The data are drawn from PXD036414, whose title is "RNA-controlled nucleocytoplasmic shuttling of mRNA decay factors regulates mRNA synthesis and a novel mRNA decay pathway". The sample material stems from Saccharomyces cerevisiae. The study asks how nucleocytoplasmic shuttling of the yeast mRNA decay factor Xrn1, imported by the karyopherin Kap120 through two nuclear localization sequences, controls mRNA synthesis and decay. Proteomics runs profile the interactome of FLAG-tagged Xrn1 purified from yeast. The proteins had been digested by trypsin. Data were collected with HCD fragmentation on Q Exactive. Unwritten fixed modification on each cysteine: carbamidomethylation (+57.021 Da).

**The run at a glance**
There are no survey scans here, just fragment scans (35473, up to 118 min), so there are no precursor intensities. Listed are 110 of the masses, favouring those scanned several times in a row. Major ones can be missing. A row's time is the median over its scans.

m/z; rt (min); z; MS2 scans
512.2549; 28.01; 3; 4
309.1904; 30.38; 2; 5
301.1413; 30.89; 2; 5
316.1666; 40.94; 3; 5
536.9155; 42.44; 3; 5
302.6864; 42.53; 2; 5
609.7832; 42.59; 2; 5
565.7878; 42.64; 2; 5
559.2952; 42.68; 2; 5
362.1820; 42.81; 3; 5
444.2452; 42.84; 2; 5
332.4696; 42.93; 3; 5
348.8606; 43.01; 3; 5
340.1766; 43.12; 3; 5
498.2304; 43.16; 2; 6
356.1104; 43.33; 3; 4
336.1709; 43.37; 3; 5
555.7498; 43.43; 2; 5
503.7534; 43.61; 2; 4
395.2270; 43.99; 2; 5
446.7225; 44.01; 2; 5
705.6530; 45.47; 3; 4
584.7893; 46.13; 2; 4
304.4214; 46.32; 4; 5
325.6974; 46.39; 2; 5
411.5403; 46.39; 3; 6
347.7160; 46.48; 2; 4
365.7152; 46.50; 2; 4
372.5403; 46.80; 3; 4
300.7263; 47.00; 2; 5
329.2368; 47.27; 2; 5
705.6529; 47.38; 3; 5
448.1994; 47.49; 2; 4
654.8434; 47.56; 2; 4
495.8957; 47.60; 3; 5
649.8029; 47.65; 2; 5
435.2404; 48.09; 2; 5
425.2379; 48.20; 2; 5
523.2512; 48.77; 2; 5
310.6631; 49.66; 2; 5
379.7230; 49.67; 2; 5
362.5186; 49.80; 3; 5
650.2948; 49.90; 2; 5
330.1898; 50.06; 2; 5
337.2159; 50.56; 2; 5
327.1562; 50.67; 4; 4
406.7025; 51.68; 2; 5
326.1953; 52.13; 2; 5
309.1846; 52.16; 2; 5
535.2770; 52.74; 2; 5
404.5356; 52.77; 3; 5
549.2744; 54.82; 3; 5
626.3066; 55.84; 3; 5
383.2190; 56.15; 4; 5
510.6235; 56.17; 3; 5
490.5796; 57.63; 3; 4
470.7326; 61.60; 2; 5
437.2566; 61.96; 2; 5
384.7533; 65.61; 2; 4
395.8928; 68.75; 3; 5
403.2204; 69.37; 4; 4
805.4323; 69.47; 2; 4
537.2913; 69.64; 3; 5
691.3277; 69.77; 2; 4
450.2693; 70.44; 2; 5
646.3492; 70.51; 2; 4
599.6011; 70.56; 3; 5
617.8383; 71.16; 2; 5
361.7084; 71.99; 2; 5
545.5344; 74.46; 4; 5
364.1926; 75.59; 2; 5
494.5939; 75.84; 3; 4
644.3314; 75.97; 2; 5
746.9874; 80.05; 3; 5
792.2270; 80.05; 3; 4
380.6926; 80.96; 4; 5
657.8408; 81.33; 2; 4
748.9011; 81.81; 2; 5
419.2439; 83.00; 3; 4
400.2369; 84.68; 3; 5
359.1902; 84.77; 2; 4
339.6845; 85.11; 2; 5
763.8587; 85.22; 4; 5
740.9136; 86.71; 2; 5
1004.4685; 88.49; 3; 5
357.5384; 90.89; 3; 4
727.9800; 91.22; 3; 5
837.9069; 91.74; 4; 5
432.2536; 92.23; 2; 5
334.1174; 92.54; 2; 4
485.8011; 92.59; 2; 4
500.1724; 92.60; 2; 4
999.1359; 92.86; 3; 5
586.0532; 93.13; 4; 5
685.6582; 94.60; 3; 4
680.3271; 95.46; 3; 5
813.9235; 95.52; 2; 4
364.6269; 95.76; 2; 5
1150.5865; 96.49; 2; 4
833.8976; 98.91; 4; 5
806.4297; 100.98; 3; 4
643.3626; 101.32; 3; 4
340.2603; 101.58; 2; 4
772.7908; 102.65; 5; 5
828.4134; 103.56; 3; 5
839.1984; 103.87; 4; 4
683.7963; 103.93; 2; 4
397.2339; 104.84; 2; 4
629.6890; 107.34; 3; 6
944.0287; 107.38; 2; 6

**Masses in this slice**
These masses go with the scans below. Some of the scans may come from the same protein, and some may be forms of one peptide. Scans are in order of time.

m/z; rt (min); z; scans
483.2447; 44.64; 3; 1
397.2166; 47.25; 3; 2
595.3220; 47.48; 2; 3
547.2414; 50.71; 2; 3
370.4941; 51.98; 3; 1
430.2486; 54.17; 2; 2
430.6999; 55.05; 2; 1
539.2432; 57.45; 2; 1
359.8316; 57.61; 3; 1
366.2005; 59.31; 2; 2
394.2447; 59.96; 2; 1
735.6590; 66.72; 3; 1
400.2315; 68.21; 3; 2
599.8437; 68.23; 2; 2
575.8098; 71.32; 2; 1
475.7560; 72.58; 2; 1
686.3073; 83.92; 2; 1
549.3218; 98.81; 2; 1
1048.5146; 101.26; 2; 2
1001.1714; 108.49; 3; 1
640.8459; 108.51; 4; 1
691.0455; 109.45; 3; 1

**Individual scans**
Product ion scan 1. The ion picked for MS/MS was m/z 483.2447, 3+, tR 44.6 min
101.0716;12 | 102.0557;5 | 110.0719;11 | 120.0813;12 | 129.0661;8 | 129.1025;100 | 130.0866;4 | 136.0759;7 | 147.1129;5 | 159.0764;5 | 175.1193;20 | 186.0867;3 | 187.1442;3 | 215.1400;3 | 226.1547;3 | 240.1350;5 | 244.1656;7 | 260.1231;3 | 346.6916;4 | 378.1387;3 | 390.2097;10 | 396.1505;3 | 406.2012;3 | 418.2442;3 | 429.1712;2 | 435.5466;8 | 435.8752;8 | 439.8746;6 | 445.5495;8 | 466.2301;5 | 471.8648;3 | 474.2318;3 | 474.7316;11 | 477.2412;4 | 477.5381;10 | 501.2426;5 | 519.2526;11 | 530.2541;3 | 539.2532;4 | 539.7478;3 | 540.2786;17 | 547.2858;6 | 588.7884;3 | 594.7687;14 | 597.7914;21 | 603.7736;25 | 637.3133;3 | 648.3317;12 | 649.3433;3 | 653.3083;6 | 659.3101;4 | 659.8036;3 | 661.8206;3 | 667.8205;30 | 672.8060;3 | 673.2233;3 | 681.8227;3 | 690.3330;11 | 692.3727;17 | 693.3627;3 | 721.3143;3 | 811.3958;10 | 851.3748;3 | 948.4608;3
Peaks accounted for: 175.1193 (y1), 418.2442 (y3), 547.2858 (y4), 648.3317 (y5), 811.3958 (y6), 406.2012 (y6++), 948.4608 (y7), 474.7316 (y7++), 539.2532 (y8++), 603.7736 (y9++), 667.8205 (y10++), 445.5495 (y10+++), 637.3133 (b10++), 530.2541 (y4-NH3), 594.7687 (y9-H2O++), 659.3101 (y10-NH3++), 477.2412 (p-H2O+++), 378.1387 (int(EEH-H2O)), 396.1505 (int(EEH)), 102.0557 (immonium E), 110.0719 (immonium H), 136.0759 (immonium Y)
Interpretation: IKEEHYTEKDR
Match probability: 0.99
Other contenders: none close

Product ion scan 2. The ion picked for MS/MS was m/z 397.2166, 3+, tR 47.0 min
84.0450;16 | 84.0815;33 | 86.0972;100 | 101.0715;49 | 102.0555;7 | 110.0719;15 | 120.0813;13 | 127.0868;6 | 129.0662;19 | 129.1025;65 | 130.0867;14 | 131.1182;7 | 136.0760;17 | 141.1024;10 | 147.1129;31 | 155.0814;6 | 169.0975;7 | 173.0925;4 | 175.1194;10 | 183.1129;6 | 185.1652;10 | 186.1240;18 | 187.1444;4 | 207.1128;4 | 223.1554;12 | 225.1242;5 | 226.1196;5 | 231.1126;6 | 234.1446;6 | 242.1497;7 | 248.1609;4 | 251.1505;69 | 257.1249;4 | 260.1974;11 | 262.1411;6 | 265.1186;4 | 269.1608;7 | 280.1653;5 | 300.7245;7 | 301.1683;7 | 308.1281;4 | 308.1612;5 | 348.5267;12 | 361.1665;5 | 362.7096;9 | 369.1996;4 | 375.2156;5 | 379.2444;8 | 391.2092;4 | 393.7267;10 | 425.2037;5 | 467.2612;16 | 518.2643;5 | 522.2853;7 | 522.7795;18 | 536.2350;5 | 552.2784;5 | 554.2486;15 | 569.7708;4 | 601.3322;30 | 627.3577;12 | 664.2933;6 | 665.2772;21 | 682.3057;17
Peaks accounted for: 147.1129 (y1), 248.1609 (y2), 601.3322 (y5), 301.1683 (y5++), 393.7267 (y7++), 467.2612 (y8++), 129.0662 (b2), 257.1249 (b3), 129.1025 (y1-H2O), 130.0867 (y1-NH3), 522.2853 (y9-H2O++), 522.7795 (y9-NH3++), 101.0715 (a2), 391.2092 (p-H2O+++), 84.0450 (immonium Q-NH3), 84.0815 (immonium K-NH3), 120.0813 (immonium F)
Interpretation: GAQFGKPQQTK
Match probability: 0.99
Other contenders: none close

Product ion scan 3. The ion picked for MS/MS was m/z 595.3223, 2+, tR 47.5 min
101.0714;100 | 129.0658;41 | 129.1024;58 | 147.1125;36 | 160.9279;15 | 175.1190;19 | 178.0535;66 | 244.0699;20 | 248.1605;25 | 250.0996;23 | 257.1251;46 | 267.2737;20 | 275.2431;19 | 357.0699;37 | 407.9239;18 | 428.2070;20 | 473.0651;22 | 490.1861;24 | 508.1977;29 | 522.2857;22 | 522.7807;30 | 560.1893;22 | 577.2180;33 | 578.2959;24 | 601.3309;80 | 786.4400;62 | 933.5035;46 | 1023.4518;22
The same neutral mass as scan 2, in a different charge state and at about the same time. The peaks in common include scan 2's b2, b3, y1, y2 and y5.
Peaks accounted for: 147.1125 (y1), 248.1605 (y2), 601.3309 (y5), 786.4400 (y7), 129.0658 (b2), 257.1251 (b3), 129.1024 (y1-H2O), 522.2857 (y9-H2O++), 522.7807 (y9-NH3++), 101.0714 (a2)
Interpretation: GAQFGKPQQTK
Match probability: 0.99
Other contenders: none close

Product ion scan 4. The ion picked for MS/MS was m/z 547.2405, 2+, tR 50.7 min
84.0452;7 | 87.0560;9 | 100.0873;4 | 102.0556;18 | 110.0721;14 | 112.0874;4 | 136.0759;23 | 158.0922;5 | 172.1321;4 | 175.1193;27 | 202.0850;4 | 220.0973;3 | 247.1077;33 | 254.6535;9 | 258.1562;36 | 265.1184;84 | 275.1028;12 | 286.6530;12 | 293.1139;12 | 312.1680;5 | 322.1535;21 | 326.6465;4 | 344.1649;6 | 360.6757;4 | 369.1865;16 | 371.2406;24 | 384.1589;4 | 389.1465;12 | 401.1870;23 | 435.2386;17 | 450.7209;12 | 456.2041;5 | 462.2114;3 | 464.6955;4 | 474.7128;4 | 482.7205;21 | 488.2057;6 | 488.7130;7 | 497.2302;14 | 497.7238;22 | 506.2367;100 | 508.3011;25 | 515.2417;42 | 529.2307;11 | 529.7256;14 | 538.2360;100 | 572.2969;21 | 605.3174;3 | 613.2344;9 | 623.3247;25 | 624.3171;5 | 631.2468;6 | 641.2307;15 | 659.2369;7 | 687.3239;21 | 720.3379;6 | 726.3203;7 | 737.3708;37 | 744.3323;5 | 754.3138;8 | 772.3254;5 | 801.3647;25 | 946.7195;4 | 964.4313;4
Peaks accounted for: 175.1193 (y1), 322.1535 (y2), 435.2386 (y3), 572.2969 (y4), 286.6530 (y4++), 687.3239 (y5), 344.1649 (y5++), 801.3647 (y6), 401.1870 (y6++), 964.4313 (y7), 482.7205 (y7++), 293.1139 (b2), 659.2369 (b5), 772.3254 (b6), 158.0922 (y1-NH3), 258.1562 (y2-CH4SO), 371.2406 (y3-CH4SO), 508.3011 (y4-CH4SO), 254.6535 (y4-CH4SO++), 623.3247 (y5-CH4SO), 312.1680 (y5-CH4SO++), 737.3708 (y6-CH4SO), 369.1865 (y6-CH4SO++), 450.7209 (y7-CH4SO++), 275.1028 (b2-H2O), 389.1465 (b3-H2O), 641.2307 (b5-H2O), 754.3138 (b6-H2O), 102.0556 (a1), 265.1184 (a2), 631.2468 (a5), 744.3323 (a6), 515.2417 (p-CH4SO++), 538.2360 (p-H2O++), 84.0452 (immonium E-H2O), 87.0560 (immonium N), 110.0721 (immonium H), 112.0874 (immonium R-NH3), 136.0759 (immonium Y)
Interpretation: EYNDHIM(ox)R
Match probability: 0.99
Other contenders: none close

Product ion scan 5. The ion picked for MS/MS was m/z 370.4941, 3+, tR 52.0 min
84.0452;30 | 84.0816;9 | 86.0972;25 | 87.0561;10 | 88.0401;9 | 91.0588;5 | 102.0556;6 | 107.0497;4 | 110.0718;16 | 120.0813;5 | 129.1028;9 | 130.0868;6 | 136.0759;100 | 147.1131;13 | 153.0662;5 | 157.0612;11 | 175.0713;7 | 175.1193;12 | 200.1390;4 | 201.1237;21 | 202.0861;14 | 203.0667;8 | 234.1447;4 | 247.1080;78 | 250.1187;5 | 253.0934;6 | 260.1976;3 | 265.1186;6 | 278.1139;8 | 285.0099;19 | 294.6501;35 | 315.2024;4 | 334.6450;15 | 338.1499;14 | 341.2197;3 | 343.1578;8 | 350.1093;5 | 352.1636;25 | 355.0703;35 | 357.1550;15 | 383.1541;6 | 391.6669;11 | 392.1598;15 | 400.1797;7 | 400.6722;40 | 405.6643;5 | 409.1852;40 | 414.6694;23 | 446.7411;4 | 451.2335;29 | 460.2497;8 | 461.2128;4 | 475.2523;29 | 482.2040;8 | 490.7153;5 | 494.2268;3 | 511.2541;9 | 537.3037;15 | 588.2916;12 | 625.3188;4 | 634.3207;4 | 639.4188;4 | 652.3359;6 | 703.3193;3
Compared with scan 4, the neutral mass is about 15.99 Da heavier. Shared peaks include that scan's y1. Moved by the same mass, divided by the ion's charge: that scan's y2 to 338.1499, y3 to 451.2335, y4 to 588.2916, y4++ to 294.6501, y5 to 703.3193.
Peaks accounted for: 175.1193 (y1), 338.1499 (y2), 451.2335 (y3), 588.2916 (y4), 294.6501 (y4++), 703.3193 (y5), 352.1636 (y5++), 409.1852 (y6++), 490.7153 (y7++), 343.1578 (y5-H2O++), 400.1797 (y6-H2O++), 400.6722 (y6-NH3++), 482.2040 (y7-NH3++), 102.0556 (a1), 265.1186 (a2), 250.1187 (int(YN-CO)), 253.0934 (int(DH)), 278.1139 (int(YN)), 84.0452 (immonium E-H2O), 86.0972 (immonium L/I), 87.0561 (immonium N), 88.0401 (immonium D), 110.0718 (immonium H), 136.0759 (immonium Y)
Interpretation: EYNDHIM(diox)R
Match probability: 0.90
Other contenders: none close

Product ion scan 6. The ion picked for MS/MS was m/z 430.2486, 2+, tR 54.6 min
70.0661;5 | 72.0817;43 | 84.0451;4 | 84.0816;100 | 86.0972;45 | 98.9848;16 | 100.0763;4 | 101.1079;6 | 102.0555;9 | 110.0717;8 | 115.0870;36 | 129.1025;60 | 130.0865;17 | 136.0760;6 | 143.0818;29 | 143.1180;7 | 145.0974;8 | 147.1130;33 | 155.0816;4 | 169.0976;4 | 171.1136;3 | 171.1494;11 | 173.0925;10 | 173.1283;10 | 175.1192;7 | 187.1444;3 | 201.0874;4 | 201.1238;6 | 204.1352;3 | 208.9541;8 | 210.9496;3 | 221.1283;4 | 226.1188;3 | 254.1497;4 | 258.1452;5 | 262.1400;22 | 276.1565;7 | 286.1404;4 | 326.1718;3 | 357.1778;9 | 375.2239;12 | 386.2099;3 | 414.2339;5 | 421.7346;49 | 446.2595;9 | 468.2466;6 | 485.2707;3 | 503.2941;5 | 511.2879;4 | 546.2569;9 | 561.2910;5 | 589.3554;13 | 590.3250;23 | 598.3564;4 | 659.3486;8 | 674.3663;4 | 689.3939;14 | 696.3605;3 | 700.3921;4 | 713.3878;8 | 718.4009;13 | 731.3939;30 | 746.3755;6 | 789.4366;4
Peaks accounted for: 147.1130 (y1), 262.1400 (y2), 375.2239 (y3), 446.2595 (y4), 561.2910 (y5), 674.3663 (y6), 731.3939 (y7), 414.2339 (b4), 485.2707 (b5), 598.3564 (b6), 713.3878 (b7), 129.1025 (y1-H2O), 130.0865 (y1-NH3), 169.0976 (b2-NH3), 468.2466 (b5-NH3), 696.3605 (b7-NH3), 101.1079 (a1), 421.7346 (p-NH3++), 286.1404 (int(GLD)), 357.1778 (int(GLDA)), 84.0816 (immonium K-NH3), 86.0972 (immonium L/I)
Interpretation: KGLDAIDK
Match probability: 0.99
Other contenders: none close

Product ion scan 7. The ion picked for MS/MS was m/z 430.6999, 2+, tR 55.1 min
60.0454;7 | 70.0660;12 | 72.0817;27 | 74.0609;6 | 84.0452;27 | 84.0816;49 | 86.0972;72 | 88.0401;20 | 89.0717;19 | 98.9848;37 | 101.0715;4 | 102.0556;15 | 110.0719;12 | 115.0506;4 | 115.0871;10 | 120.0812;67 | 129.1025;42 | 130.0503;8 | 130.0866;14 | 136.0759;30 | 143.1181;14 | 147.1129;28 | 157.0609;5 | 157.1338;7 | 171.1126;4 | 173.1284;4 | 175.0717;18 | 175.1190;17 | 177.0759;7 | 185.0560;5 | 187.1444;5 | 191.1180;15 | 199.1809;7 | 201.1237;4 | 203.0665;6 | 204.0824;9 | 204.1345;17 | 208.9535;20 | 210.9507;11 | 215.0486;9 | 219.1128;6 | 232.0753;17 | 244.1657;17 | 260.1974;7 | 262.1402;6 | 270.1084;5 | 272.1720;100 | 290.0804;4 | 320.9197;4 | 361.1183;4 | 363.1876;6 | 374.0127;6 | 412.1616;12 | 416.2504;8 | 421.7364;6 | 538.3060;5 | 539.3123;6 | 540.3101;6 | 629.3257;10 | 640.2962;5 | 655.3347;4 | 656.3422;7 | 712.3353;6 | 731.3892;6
Peaks accounted for: 175.1190 (y1), 272.1720 (y2), 629.3257 (y5), 232.0753 (b2), 361.1183 (b3), 204.0824 (a2), 70.0660 (immonium P), 84.0452 (immonium E-H2O), 86.0972 (immonium L/I), 88.0401 (immonium D), 102.0556 (immonium E)
Interpretation: ACELDPR
Match probability: 0.90
Other contenders: none close

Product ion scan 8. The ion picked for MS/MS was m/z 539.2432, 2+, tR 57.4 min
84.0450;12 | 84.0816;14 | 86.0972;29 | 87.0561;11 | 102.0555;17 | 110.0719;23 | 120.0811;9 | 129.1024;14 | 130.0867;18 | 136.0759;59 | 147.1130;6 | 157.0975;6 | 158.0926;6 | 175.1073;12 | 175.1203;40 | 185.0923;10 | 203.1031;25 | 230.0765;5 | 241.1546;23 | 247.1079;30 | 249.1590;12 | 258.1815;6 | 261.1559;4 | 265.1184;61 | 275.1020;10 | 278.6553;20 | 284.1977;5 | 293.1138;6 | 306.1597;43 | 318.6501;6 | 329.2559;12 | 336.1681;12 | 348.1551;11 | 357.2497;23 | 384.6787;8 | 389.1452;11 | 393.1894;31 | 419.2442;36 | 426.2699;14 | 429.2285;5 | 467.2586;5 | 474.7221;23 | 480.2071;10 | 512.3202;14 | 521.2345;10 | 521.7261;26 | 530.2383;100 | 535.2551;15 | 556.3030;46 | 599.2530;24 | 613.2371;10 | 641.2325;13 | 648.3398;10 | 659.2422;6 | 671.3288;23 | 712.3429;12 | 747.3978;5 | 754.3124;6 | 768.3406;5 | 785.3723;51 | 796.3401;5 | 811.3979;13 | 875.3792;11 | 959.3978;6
Compared with scan 4, the neutral mass is about 15.99 Da lighter. The peaks in common include that scan's b2, b5 and y1. Moved by the same mass, divided by the ion's charge: scan 4's y2 to 306.1597, y3 to 419.2442, y4 to 556.3030, y4++ to 278.6553, y5 to 671.3288.
Peaks accounted for: 175.1203 (y1), 306.1597 (y2), 419.2442 (y3), 556.3030 (y4), 278.6553 (y4++), 671.3288 (y5), 336.1681 (y5++), 785.3723 (y6), 393.1894 (y6++), 474.7221 (y7++), 293.1138 (b2), 659.2422 (b5), 158.0926 (y1-NH3), 768.3406 (y6-NH3), 384.6787 (y6-NH3++), 275.1020 (b2-H2O), 389.1452 (b3-H2O), 641.2325 (b5-H2O), 754.3124 (b6-H2O), 102.0555 (a1), 265.1184 (a2), 530.2383 (p-H2O++), 230.0765 (int(ND)), 84.0450 (immonium E-H2O), 86.0972 (immonium L/I), 87.0561 (immonium N), 110.0719 (immonium H), 136.0759 (immonium Y)
Interpretation: EYNDHIMR
Match probability: 0.99
Other contenders: none close

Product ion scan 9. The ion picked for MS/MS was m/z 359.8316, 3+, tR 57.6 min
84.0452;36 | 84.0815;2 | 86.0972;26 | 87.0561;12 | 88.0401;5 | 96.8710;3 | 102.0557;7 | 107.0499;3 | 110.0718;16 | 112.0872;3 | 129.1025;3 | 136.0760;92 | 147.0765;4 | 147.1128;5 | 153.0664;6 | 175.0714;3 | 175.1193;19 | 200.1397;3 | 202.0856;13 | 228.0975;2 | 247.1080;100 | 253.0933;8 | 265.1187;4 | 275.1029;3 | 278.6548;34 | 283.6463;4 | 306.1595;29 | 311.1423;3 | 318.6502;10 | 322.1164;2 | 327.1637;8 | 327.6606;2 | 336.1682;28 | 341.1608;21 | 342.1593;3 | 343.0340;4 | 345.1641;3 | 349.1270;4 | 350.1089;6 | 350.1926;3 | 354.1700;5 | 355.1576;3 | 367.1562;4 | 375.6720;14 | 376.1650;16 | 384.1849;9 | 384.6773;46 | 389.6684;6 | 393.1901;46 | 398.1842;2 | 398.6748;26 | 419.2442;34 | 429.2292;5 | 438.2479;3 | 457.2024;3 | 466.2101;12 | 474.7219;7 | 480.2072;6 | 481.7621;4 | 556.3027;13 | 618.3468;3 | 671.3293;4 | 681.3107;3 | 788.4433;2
The same neutral mass as scan 8, at another charge and at about the same time. Shared peaks include that scan's y2, y3, y4, y4++, y5, y5++, y6++ and y7++.
Peaks accounted for: 175.1193 (y1), 306.1595 (y2), 419.2442 (y3), 556.3027 (y4), 278.6548 (y4++), 671.3293 (y5), 336.1682 (y5++), 393.1901 (y6++), 474.7219 (y7++), 327.1637 (y5-H2O++), 384.1849 (y6-H2O++), 384.6773 (y6-NH3++), 466.2101 (y7-NH3++), 275.1029 (b2-H2O), 102.0557 (a1), 265.1187 (a2), 253.0933 (int(DH)), 84.0452 (immonium E-H2O), 86.0972 (immonium L/I), 87.0561 (immonium N), 88.0401 (immonium D), 110.0718 (immonium H), 112.0872 (immonium R-NH3), 136.0760 (immonium Y)
Interpretation: EYNDHIMR
Match probability: 0.99
Other contenders: none close

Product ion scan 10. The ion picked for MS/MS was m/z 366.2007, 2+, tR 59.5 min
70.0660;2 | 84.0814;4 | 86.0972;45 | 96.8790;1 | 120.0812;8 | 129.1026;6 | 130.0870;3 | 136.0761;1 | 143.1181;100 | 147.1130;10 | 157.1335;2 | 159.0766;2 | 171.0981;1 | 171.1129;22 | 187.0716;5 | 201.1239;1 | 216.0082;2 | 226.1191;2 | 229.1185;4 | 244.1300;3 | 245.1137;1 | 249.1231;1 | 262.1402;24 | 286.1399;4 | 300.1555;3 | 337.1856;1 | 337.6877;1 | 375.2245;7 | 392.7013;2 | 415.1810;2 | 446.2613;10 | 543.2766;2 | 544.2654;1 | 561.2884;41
Compared with scan 6, the neutral mass is about 128.10 Da lighter. Recurring here: that scan's y1, y2, y3, y4 and y5. Shifted by that mass: that scan's b4 to 286.1399 (b3 here).
Peaks accounted for: 147.1130 (y1), 262.1402 (y2), 375.2245 (y3), 446.2613 (y4), 561.2884 (y5), 337.6877 (y6++), 171.1129 (b2), 286.1399 (b3), 129.1026 (y1-H2O), 130.0870 (y1-NH3), 244.1300 (y2-H2O), 245.1137 (y2-NH3), 543.2766 (y5-H2O), 544.2654 (y5-NH3), 143.1181 (a2), 159.0766 (int(DA-CO)), 187.0716 (int(DA)), 201.1239 (int(LD-CO)), 229.1185 (int(LD)), 300.1555 (int(LDA)), 415.1810 (int(DAID)), 84.0814 (immonium K-NH3), 86.0972 (immonium L/I)
Interpretation: GLDAIDK
Match probability: 0.99
Other contenders: none close

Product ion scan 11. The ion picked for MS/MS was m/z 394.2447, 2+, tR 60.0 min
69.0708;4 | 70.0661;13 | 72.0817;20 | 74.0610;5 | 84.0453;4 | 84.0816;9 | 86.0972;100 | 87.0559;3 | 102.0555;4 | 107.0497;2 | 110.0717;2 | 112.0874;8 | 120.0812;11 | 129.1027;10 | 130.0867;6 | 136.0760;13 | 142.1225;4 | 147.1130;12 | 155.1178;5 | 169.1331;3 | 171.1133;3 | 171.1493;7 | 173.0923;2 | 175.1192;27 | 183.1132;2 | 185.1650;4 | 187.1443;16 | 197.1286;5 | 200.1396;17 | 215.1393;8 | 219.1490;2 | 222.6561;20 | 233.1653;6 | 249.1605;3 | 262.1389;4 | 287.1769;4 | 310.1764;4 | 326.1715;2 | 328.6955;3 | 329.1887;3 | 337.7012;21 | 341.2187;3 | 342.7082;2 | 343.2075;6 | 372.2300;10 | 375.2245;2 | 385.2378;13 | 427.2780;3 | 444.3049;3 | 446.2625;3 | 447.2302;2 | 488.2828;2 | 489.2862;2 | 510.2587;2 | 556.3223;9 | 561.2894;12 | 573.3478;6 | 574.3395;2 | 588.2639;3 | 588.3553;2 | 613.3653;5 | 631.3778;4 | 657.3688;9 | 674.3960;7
Peaks accounted for: 175.1192 (y1), 588.3553 (y5), 200.1396 (b2), 287.1769 (b3), 613.3653 (b6), 183.1132 (b2-NH3), 385.2378 (p-H2O++), 72.0817 (immonium V), 84.0453 (immonium Q-NH3), 84.0816 (immonium K-NH3), 112.0874 (immonium R-NH3)
Interpretation: KASVQVR
Match probability: 0.35
Other contenders: anything else (confidence 0.65)

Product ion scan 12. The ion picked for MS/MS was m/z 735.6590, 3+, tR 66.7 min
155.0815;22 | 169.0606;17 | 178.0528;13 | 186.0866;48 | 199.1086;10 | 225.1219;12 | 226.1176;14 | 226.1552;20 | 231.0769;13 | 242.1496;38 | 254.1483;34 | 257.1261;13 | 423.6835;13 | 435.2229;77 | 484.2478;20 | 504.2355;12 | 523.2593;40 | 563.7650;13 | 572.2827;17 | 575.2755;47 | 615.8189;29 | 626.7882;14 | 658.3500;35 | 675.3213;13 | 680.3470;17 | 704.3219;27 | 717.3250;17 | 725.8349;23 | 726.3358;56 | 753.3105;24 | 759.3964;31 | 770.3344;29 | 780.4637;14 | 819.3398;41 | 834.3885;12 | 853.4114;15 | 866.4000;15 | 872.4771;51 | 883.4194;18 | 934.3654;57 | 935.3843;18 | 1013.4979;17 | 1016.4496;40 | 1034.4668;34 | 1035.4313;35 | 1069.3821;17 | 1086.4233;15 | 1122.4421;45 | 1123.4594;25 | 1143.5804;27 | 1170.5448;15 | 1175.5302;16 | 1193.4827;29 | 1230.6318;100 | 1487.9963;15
Peaks accounted for: 504.2355 (y4), 575.2755 (y5), 704.3219 (y6), 819.3398 (y7), 934.3654 (y8), 1035.4313 (y9), 1122.4421 (y10), 1193.4827 (y11), 186.0866 (b2), 257.1261 (b3), 484.2478 (b5), 770.3344 (b8), 883.4194 (b9), 1170.5448 (b12), 169.0606 (b2-NH3), 753.3105 (b8-NH3), 866.4000 (b9-NH3)
Interpretation: GQANIDGNIEASTDDEANNEK
Match probability: 0.99
Other contenders: none close

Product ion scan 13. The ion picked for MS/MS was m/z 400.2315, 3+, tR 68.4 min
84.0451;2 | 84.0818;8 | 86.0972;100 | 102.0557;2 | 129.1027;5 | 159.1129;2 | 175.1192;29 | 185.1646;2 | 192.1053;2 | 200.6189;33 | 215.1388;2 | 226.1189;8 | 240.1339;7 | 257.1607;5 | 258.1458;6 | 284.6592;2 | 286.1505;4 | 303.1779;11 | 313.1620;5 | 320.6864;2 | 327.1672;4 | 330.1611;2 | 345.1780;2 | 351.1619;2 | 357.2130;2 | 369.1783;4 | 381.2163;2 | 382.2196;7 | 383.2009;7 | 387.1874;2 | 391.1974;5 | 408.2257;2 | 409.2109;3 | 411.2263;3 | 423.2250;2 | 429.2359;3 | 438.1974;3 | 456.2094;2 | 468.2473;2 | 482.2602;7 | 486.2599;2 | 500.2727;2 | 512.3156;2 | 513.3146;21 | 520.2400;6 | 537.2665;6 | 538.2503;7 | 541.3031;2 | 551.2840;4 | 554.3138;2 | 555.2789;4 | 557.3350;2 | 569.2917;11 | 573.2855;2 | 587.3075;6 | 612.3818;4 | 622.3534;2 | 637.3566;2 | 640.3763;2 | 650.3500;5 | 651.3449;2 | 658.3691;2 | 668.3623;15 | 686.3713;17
Peaks accounted for: 175.1192 (y1), 303.1779 (y2), 200.6189 (y3++), 513.3146 (y4), 257.1607 (y4++), 612.3818 (y5), 258.1458 (b2), 387.1874 (b3), 500.2727 (b4), 587.3075 (b5), 686.3713 (b6), 286.1505 (y2-NH3), 382.2196 (y3-H2O), 383.2009 (y3-NH3), 192.1053 (y3-NH3++), 240.1339 (b2-H2O), 369.1783 (b3-H2O), 482.2602 (b4-H2O), 569.2917 (b5-H2O), 668.3623 (b6-H2O), 102.0557 (a1), 226.1189 (int(PQ)), 429.2359 (int(ELSV)), 84.0451 (immonium E-H2O), 84.0818 (immonium K-NH3), 86.0972 (immonium L/I)
Interpretation: EKELSVLPQR
Match probability: 0.99
Other contenders: none close

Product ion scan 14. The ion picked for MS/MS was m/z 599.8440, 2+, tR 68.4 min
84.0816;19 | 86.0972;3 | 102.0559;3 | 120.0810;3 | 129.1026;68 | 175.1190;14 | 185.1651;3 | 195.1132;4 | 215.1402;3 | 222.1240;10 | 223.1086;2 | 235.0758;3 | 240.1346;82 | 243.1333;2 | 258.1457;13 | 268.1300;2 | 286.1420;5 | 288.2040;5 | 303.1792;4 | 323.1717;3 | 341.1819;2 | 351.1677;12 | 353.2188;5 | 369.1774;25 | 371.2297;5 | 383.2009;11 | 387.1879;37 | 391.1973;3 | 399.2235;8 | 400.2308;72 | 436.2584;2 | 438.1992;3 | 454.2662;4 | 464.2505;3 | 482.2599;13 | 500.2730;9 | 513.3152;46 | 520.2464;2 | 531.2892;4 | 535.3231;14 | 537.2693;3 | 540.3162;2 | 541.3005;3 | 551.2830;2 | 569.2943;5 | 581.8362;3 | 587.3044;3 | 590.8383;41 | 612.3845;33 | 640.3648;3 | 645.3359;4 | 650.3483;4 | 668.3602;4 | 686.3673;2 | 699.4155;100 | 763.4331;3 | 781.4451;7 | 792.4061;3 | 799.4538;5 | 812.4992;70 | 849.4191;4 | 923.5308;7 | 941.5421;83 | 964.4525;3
The same neutral mass as scan 13, at another charge and at about the same time. Shared peaks include scan 13's b3, b4, b5, b6, y1, y2, y4 and y5.
Peaks accounted for: 175.1190 (y1), 303.1792 (y2), 400.2308 (y3), 513.3152 (y4), 612.3845 (y5), 699.4155 (y6), 812.4992 (y7), 941.5421 (y8), 535.3231 (y9++), 258.1457 (b2), 387.1879 (b3), 500.2730 (b4), 587.3044 (b5), 686.3673 (b6), 799.4538 (b7), 383.2009 (y3-NH3), 923.5308 (y8-H2O), 240.1346 (b2-H2O), 369.1774 (b3-H2O), 482.2599 (b4-H2O), 569.2943 (b5-H2O), 668.3602 (b6-H2O), 781.4451 (b7-H2O), 102.0559 (a1), 590.8383 (p-H2O++), 215.1402 (int(EL-CO)), 243.1333 (int(EL)), 353.2188 (int(KEL-H2O)), 371.2297 (int(KEL)), 84.0816 (immonium K-NH3), 86.0972 (immonium L/I)
Interpretation: EKELSVLPQR
Match probability: 0.99
Other contenders: none close

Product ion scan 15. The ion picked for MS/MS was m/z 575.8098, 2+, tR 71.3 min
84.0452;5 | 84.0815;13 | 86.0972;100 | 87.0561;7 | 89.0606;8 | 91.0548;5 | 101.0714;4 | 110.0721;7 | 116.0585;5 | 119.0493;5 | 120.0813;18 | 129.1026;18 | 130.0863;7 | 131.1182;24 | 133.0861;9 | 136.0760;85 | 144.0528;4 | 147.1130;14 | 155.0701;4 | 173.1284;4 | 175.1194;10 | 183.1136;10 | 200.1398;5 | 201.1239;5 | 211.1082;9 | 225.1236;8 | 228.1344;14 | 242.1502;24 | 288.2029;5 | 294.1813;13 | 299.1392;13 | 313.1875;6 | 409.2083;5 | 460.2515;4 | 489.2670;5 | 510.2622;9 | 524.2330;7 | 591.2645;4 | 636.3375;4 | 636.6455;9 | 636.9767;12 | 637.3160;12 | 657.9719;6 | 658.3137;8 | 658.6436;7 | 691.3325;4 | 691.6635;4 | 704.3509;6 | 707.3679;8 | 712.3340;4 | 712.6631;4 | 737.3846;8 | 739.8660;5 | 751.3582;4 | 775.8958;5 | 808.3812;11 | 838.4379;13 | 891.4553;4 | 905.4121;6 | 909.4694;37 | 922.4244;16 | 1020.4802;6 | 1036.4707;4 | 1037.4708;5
Peaks accounted for: 147.1130 (y1), 489.2670 (y5), 636.3375 (y6), 737.3846 (y7), 838.4379 (y8), 909.4694 (y9), 242.1502 (b2), 313.1875 (b3), 129.1026 (y1-H2O), 130.0863 (y1-NH3), 200.1398 (y2-H2O), 201.1239 (y2-NH3), 891.4553 (y9-H2O), 510.2622 (y10-H2O++), 225.1236 (b2-NH3), 84.0452 (immonium E-H2O), 84.0815 (immonium K-NH3), 86.0972 (immonium L/I), 101.0714 (immonium Q), 120.0813 (immonium F)
Interpretation: LQATTFAEAAK
Match probability: 0.99
Other contenders: none close
Probable second peptide in the scan: LNNGNLDDFK/2 at m/z 575.28, with 228.1344 (b2), 294.1813 (y2), 409.2083 (y3), 524.2330 (y4), 637.3160 (y5), 751.3582 (y6), 808.3812 (y7), 922.4244 (y8), 1036.4707 (y9)

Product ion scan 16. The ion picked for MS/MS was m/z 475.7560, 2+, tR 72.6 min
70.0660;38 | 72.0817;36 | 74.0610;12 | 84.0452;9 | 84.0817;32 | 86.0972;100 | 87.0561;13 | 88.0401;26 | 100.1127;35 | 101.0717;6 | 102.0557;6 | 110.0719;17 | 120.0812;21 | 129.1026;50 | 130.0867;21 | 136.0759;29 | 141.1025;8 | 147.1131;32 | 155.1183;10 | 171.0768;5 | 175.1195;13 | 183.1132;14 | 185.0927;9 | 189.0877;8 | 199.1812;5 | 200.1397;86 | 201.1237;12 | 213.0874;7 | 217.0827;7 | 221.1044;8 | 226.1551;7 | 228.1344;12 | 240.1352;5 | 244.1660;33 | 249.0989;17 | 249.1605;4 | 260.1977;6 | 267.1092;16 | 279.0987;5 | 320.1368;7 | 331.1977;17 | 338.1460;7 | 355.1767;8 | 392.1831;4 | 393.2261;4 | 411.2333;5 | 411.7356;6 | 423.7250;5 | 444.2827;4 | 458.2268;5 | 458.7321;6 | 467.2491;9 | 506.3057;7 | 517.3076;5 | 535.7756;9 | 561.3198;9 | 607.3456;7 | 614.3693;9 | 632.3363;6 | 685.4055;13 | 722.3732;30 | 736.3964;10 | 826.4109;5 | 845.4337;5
Peaks accounted for: 147.1131 (y1), 244.1660 (y2), 331.1977 (y3), 444.2827 (y4), 607.3456 (y5), 722.3732 (y6), 228.1344 (b2), 129.1026 (y1-H2O), 130.0867 (y1-NH3), 226.1551 (y2-H2O), 87.0561 (a1), 200.1397 (a2), 183.1132 (int(LS-H2O)), 185.0927 (int(SP)), 201.1237 (int(LS)), 279.0987 (int(DY)), 392.1831 (int(IDY)), 70.0660 (immonium P), 84.0817 (immonium K-NH3), 86.0972 (immonium L/I), 88.0401 (immonium D), 136.0759 (immonium Y)
Interpretation: NIDYLSPK with an M+1 precursor
Match probability: 0.99
Other contenders: none close

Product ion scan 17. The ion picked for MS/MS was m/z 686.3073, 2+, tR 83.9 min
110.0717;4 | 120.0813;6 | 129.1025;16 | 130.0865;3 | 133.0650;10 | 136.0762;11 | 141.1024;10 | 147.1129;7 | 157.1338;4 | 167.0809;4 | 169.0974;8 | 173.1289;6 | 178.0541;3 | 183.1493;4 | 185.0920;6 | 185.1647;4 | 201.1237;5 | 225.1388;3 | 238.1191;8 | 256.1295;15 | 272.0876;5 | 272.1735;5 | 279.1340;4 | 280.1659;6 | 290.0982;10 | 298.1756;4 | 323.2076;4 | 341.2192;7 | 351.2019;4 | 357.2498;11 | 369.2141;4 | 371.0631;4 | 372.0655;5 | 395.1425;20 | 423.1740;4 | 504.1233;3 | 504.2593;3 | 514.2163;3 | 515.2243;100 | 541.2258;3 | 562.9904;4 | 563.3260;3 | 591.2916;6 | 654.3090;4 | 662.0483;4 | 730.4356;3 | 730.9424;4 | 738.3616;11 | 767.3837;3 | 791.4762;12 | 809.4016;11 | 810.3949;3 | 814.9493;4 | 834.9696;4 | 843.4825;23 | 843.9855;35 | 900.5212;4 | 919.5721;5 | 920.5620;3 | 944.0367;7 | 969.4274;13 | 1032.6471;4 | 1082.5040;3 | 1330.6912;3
Peaks accounted for: 272.1735 (y2), 504.2593 (y4), 591.2916 (y5), 738.3616 (y6), 809.4016 (y7), 969.4274 (y8), 1082.5040 (y9), 290.0982 (b3), 272.0876 (b3-H2O), 120.0813 (immonium F)
Interpretation: SSDLCAFSTMPR
Match probability: 0.90
Other contenders: none close

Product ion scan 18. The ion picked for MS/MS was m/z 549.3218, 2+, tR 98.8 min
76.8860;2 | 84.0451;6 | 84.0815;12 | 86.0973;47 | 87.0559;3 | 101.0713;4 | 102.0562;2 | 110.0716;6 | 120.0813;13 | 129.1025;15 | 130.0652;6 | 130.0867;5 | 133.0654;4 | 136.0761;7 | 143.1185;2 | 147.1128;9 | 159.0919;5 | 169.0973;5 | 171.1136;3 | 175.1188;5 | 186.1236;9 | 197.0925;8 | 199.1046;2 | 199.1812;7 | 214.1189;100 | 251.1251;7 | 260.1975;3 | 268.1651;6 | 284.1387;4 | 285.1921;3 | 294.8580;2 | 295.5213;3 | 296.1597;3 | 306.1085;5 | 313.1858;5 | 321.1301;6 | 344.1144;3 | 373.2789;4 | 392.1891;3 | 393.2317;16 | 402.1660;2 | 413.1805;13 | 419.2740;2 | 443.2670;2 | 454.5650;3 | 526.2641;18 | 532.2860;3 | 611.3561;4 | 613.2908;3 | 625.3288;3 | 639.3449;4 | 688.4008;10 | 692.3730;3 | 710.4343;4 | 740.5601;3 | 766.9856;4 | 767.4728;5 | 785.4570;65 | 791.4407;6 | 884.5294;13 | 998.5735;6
Peaks accounted for: 147.1128 (y1), 260.1975 (y2), 373.2789 (y3), 688.4008 (y5), 785.4570 (y6), 393.2317 (y6++), 884.5294 (y7), 998.5735 (y8), 214.1189 (b2), 313.1858 (b3), 129.1025 (y1-H2O), 130.0867 (y1-NH3), 197.0925 (b2-NH3), 296.1597 (b3-NH3), 186.1236 (a2), 285.1921 (a3), 284.1387 (int(PW)), 413.1805 (int(PWE)), 526.2641 (int(PWEI)), 84.0451 (immonium E-H2O), 84.0815 (immonium K-NH3), 86.0973 (immonium L/I), 87.0559 (immonium N), 102.0562 (immonium E), 159.0919 (immonium W)
Interpretation: VNVPWEIIK
Match probability: 0.99
Other contenders: none close

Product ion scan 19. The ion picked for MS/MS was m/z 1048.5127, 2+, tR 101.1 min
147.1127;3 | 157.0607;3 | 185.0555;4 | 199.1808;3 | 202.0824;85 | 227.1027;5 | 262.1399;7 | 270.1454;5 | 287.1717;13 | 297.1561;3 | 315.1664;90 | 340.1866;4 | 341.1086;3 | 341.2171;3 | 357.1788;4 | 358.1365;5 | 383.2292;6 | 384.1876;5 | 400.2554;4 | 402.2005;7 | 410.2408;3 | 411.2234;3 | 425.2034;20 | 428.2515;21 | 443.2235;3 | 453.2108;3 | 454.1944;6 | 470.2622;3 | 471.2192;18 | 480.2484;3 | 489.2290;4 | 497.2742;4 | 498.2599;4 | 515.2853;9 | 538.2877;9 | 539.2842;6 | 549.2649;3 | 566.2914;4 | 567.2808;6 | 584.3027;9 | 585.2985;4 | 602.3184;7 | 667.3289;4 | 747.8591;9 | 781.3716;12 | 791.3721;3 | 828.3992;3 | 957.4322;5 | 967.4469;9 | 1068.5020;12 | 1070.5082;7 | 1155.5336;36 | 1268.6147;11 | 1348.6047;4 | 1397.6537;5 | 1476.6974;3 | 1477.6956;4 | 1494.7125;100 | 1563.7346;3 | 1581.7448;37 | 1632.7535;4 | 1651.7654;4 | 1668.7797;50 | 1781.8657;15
Peaks accounted for: 147.1127 (y1), 262.1399 (y2), 425.2034 (y3), 538.2877 (y4), 667.3289 (y5), 781.3716 (y6), 967.4469 (y7), 1068.5020 (y8), 1155.5336 (y9), 1268.6147 (y10), 1397.6537 (y11), 1494.7125 (y12), 747.8591 (y12++), 1581.7448 (y13), 791.3721 (y13++), 1668.7797 (y14), 1781.8657 (y15), 202.0824 (b2), 315.1664 (b3), 428.2515 (b4), 515.2853 (b5), 602.3184 (b6), 1476.6974 (y12-H2O), 1477.6956 (y12-NH3), 1563.7346 (y13-H2O), 1651.7654 (y14-NH3), 185.0555 (b2-NH3), 297.1561 (b3-H2O), 410.2408 (b4-H2O), 411.2234 (b4-NH3), 497.2742 (b5-H2O), 498.2599 (b5-NH3), 584.3027 (b6-H2O), 287.1717 (a3), 400.2554 (a4), 227.1027 (int(PE)), 340.1866 (int(PEI)), 341.2171 (int(NIL)), 357.1788 (int(NEI))
Interpretation: SNILSSPEISTWNEIYDK
Match probability: 0.99
Other contenders: none close

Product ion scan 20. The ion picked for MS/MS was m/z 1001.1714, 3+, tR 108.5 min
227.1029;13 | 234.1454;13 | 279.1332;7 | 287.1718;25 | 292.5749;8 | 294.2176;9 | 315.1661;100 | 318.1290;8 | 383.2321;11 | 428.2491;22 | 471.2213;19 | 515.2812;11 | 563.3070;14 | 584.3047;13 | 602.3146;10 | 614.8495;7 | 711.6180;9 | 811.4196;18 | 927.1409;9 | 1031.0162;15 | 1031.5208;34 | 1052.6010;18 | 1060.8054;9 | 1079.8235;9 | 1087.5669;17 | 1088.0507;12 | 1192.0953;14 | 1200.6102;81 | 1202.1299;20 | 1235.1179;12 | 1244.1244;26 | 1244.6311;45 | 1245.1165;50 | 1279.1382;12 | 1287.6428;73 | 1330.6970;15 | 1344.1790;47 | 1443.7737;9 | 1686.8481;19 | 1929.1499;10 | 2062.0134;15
Relative to scan 19, the neutral mass is about 905.48 Da heavier. The peaks in common include scan 19's b3, b4, b5 and b6. Shifted by that mass, divided by the ion's charge: scan 19's y1 to 1052.6010 (y9 here), y3 to 1330.6970 (y11 here), y4 to 1443.7737 (y12 here), y6 to 1686.8481 (y14 here), y12++ to 1200.6102 (y20++ here).
Peaks accounted for: 234.1454 (y2), 563.3070 (y5), 811.4196 (y7), 1052.6010 (y9), 1330.6970 (y11), 1443.7737 (y12), 1686.8481 (y14), 1031.0162 (y17++), 1087.5669 (y18++), 1200.6102 (y20++), 1244.1244 (y21++), 1287.6428 (y22++), 1344.1790 (y23++), 315.1661 (b3), 428.2491 (b4), 515.2812 (b5), 602.3146 (b6), 1192.0953 (y20-NH3++), 1235.1179 (y21-H2O++), 1279.1382 (y22-NH3++), 584.3047 (b6-H2O), 287.1718 (a3), 227.1029 (int(PE)), 1031.5208 (y17++ isotope), 1244.6311 (y21++ isotope)
Interpretation: SNILSSPEISTWNEIYDKLFTSLESK
Match probability: 0.99
Other contenders: none close

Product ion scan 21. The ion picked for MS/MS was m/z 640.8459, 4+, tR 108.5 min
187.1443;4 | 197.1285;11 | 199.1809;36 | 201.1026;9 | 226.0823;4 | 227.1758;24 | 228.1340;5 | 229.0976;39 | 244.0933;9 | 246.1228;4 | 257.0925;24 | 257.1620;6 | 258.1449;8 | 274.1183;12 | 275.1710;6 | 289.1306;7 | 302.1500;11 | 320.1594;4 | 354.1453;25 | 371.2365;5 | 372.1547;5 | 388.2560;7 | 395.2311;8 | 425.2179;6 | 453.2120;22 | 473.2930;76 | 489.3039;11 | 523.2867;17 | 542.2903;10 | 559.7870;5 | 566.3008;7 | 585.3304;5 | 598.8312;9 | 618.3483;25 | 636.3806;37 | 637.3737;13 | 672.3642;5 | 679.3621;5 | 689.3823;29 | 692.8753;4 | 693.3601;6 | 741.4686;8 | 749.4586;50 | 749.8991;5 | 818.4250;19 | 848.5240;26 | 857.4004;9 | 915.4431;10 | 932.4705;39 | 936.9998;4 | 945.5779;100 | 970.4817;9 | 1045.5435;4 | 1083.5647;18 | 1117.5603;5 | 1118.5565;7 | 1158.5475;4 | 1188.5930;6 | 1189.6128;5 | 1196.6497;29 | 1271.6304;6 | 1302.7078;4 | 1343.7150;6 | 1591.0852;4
Peaks accounted for: 275.1710 (y2), 388.2560 (y3), 489.3039 (y4), 618.3483 (y5), 689.3823 (y6), 818.4250 (y7), 932.4705 (y8), 1045.5435 (y9), 523.2867 (y9++), 227.1758 (b2), 1083.5647 (b9), 542.2903 (b9++), 1196.6497 (b10), 598.8312 (b10++), 1343.7150 (b11), 672.3642 (b11++), 257.1620 (y2-H2O), 258.1449 (y2-NH3), 915.4431 (y8-NH3), 749.8991 (b13-NH3++), 199.1809 (a2), 302.1500 (int(FAT-H2O)), 320.1594 (int(FAT))
Interpretation: IIIDEVRDEIFATINEAETLQK
Match probability: 0.99
Other contenders: none close

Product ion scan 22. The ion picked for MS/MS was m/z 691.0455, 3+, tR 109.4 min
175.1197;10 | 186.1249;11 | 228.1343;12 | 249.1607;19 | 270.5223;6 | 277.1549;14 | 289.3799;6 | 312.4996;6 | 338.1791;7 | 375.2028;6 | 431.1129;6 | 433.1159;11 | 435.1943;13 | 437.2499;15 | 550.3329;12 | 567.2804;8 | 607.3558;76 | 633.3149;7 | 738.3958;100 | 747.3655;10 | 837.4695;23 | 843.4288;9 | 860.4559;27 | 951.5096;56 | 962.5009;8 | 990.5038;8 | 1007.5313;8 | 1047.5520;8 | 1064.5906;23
Peaks accounted for: 175.1197 (y1), 338.1791 (y2), 437.2499 (y3), 550.3329 (y4), 607.3558 (y5), 738.3958 (y6), 837.4695 (y7), 951.5096 (y8), 1064.5906 (y9), 277.1549 (b2), 633.3149 (b5), 747.3655 (b6), 860.4559 (b7), 1007.5313 (b8), 1047.5520 (y9-NH3), 843.4288 (b7-NH3), 990.5038 (b8-NH3), 249.1607 (a2), 228.1343 (int(LN)), 375.2028 (int(NLF))
Interpretation: LYQDLNLFLNVMGLVYR
Match probability: 0.90
Other contenders: none close

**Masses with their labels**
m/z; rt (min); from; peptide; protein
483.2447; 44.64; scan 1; IKEEHYTEKDR; UTP8
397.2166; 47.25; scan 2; GAQFGKPQQTK; TIF3
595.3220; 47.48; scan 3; GAQFGKPQQTK; TIF3
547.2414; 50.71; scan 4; EYNDHIM(ox)R; PAT1
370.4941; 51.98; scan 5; EYNDHIM(diox)R; PAT1
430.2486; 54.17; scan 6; KGLDAIDK; PMA1 (or a close relative)
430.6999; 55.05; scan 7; ACELDPR; TOM71
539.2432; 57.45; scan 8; EYNDHIMR; PAT1
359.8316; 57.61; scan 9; EYNDHIMR; PAT1
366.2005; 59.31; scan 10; GLDAIDK; PMA1 (or a close relative)
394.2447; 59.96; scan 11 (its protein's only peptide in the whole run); KASVQVR (only a guess); IBA57, if the peptide is right (rests on one peptide)
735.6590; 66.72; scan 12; GQANIDGNIEASTDDEANNEK; UTP8
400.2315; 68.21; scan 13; EKELSVLPQR; PAT1
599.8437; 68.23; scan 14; EKELSVLPQR; PAT1
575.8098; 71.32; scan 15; LQATTFAEAAK; TOM71
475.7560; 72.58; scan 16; NIDYLSPK with an M+1 precursor; ORC5
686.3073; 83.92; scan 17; SSDLCAFSTMPR; SEC24 (or a close relative)
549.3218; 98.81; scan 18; VNVPWEIIK; ORC5
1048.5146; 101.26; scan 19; SNILSSPEISTWNEIYDK; PAT1
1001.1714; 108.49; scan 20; SNILSSPEISTWNEIYDKLFTSLESK; PAT1
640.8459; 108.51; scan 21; IIIDEVRDEIFATINEAETLQK; PAT1
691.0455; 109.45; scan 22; LYQDLNLFLNVMGLVYR; PAT1

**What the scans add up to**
- Scans 1 and 12: 2 peptides of U3 small nucleolar RNA-associated protein 8 (UTP8, P53276). These scans cover residues 83-103 and 485-495 of its 713 residues.
- Scans 4, 5, 8, 9, 13, 14, 19, 20, 21 and 22: 6 peptides of Deadenylation-dependent mRNA-decapping factor PAT1 (PAT1, P25644). These scans cover residues 651-676, 685-692, 722-743, 745-754 and 772-788 of its 796 residues.
- Scans 6 and 10: 2 peptides of Plasma membrane ATPase 1 (PMA1, P05030). These scans cover residues 417-424 of its 918 residues. Each could also come from a close relative.
- Scans 7 and 15: 2 peptides of Protein TOM71 (TOM71, P38825). These scans cover residues 556-562 and 601-611 of its 639 residues.
- Scans 16 and 18: 2 peptides of Origin recognition complex subunit 5 (ORC5, P50874). These scans cover residues 440-447 and 452-460 of its 479 residues.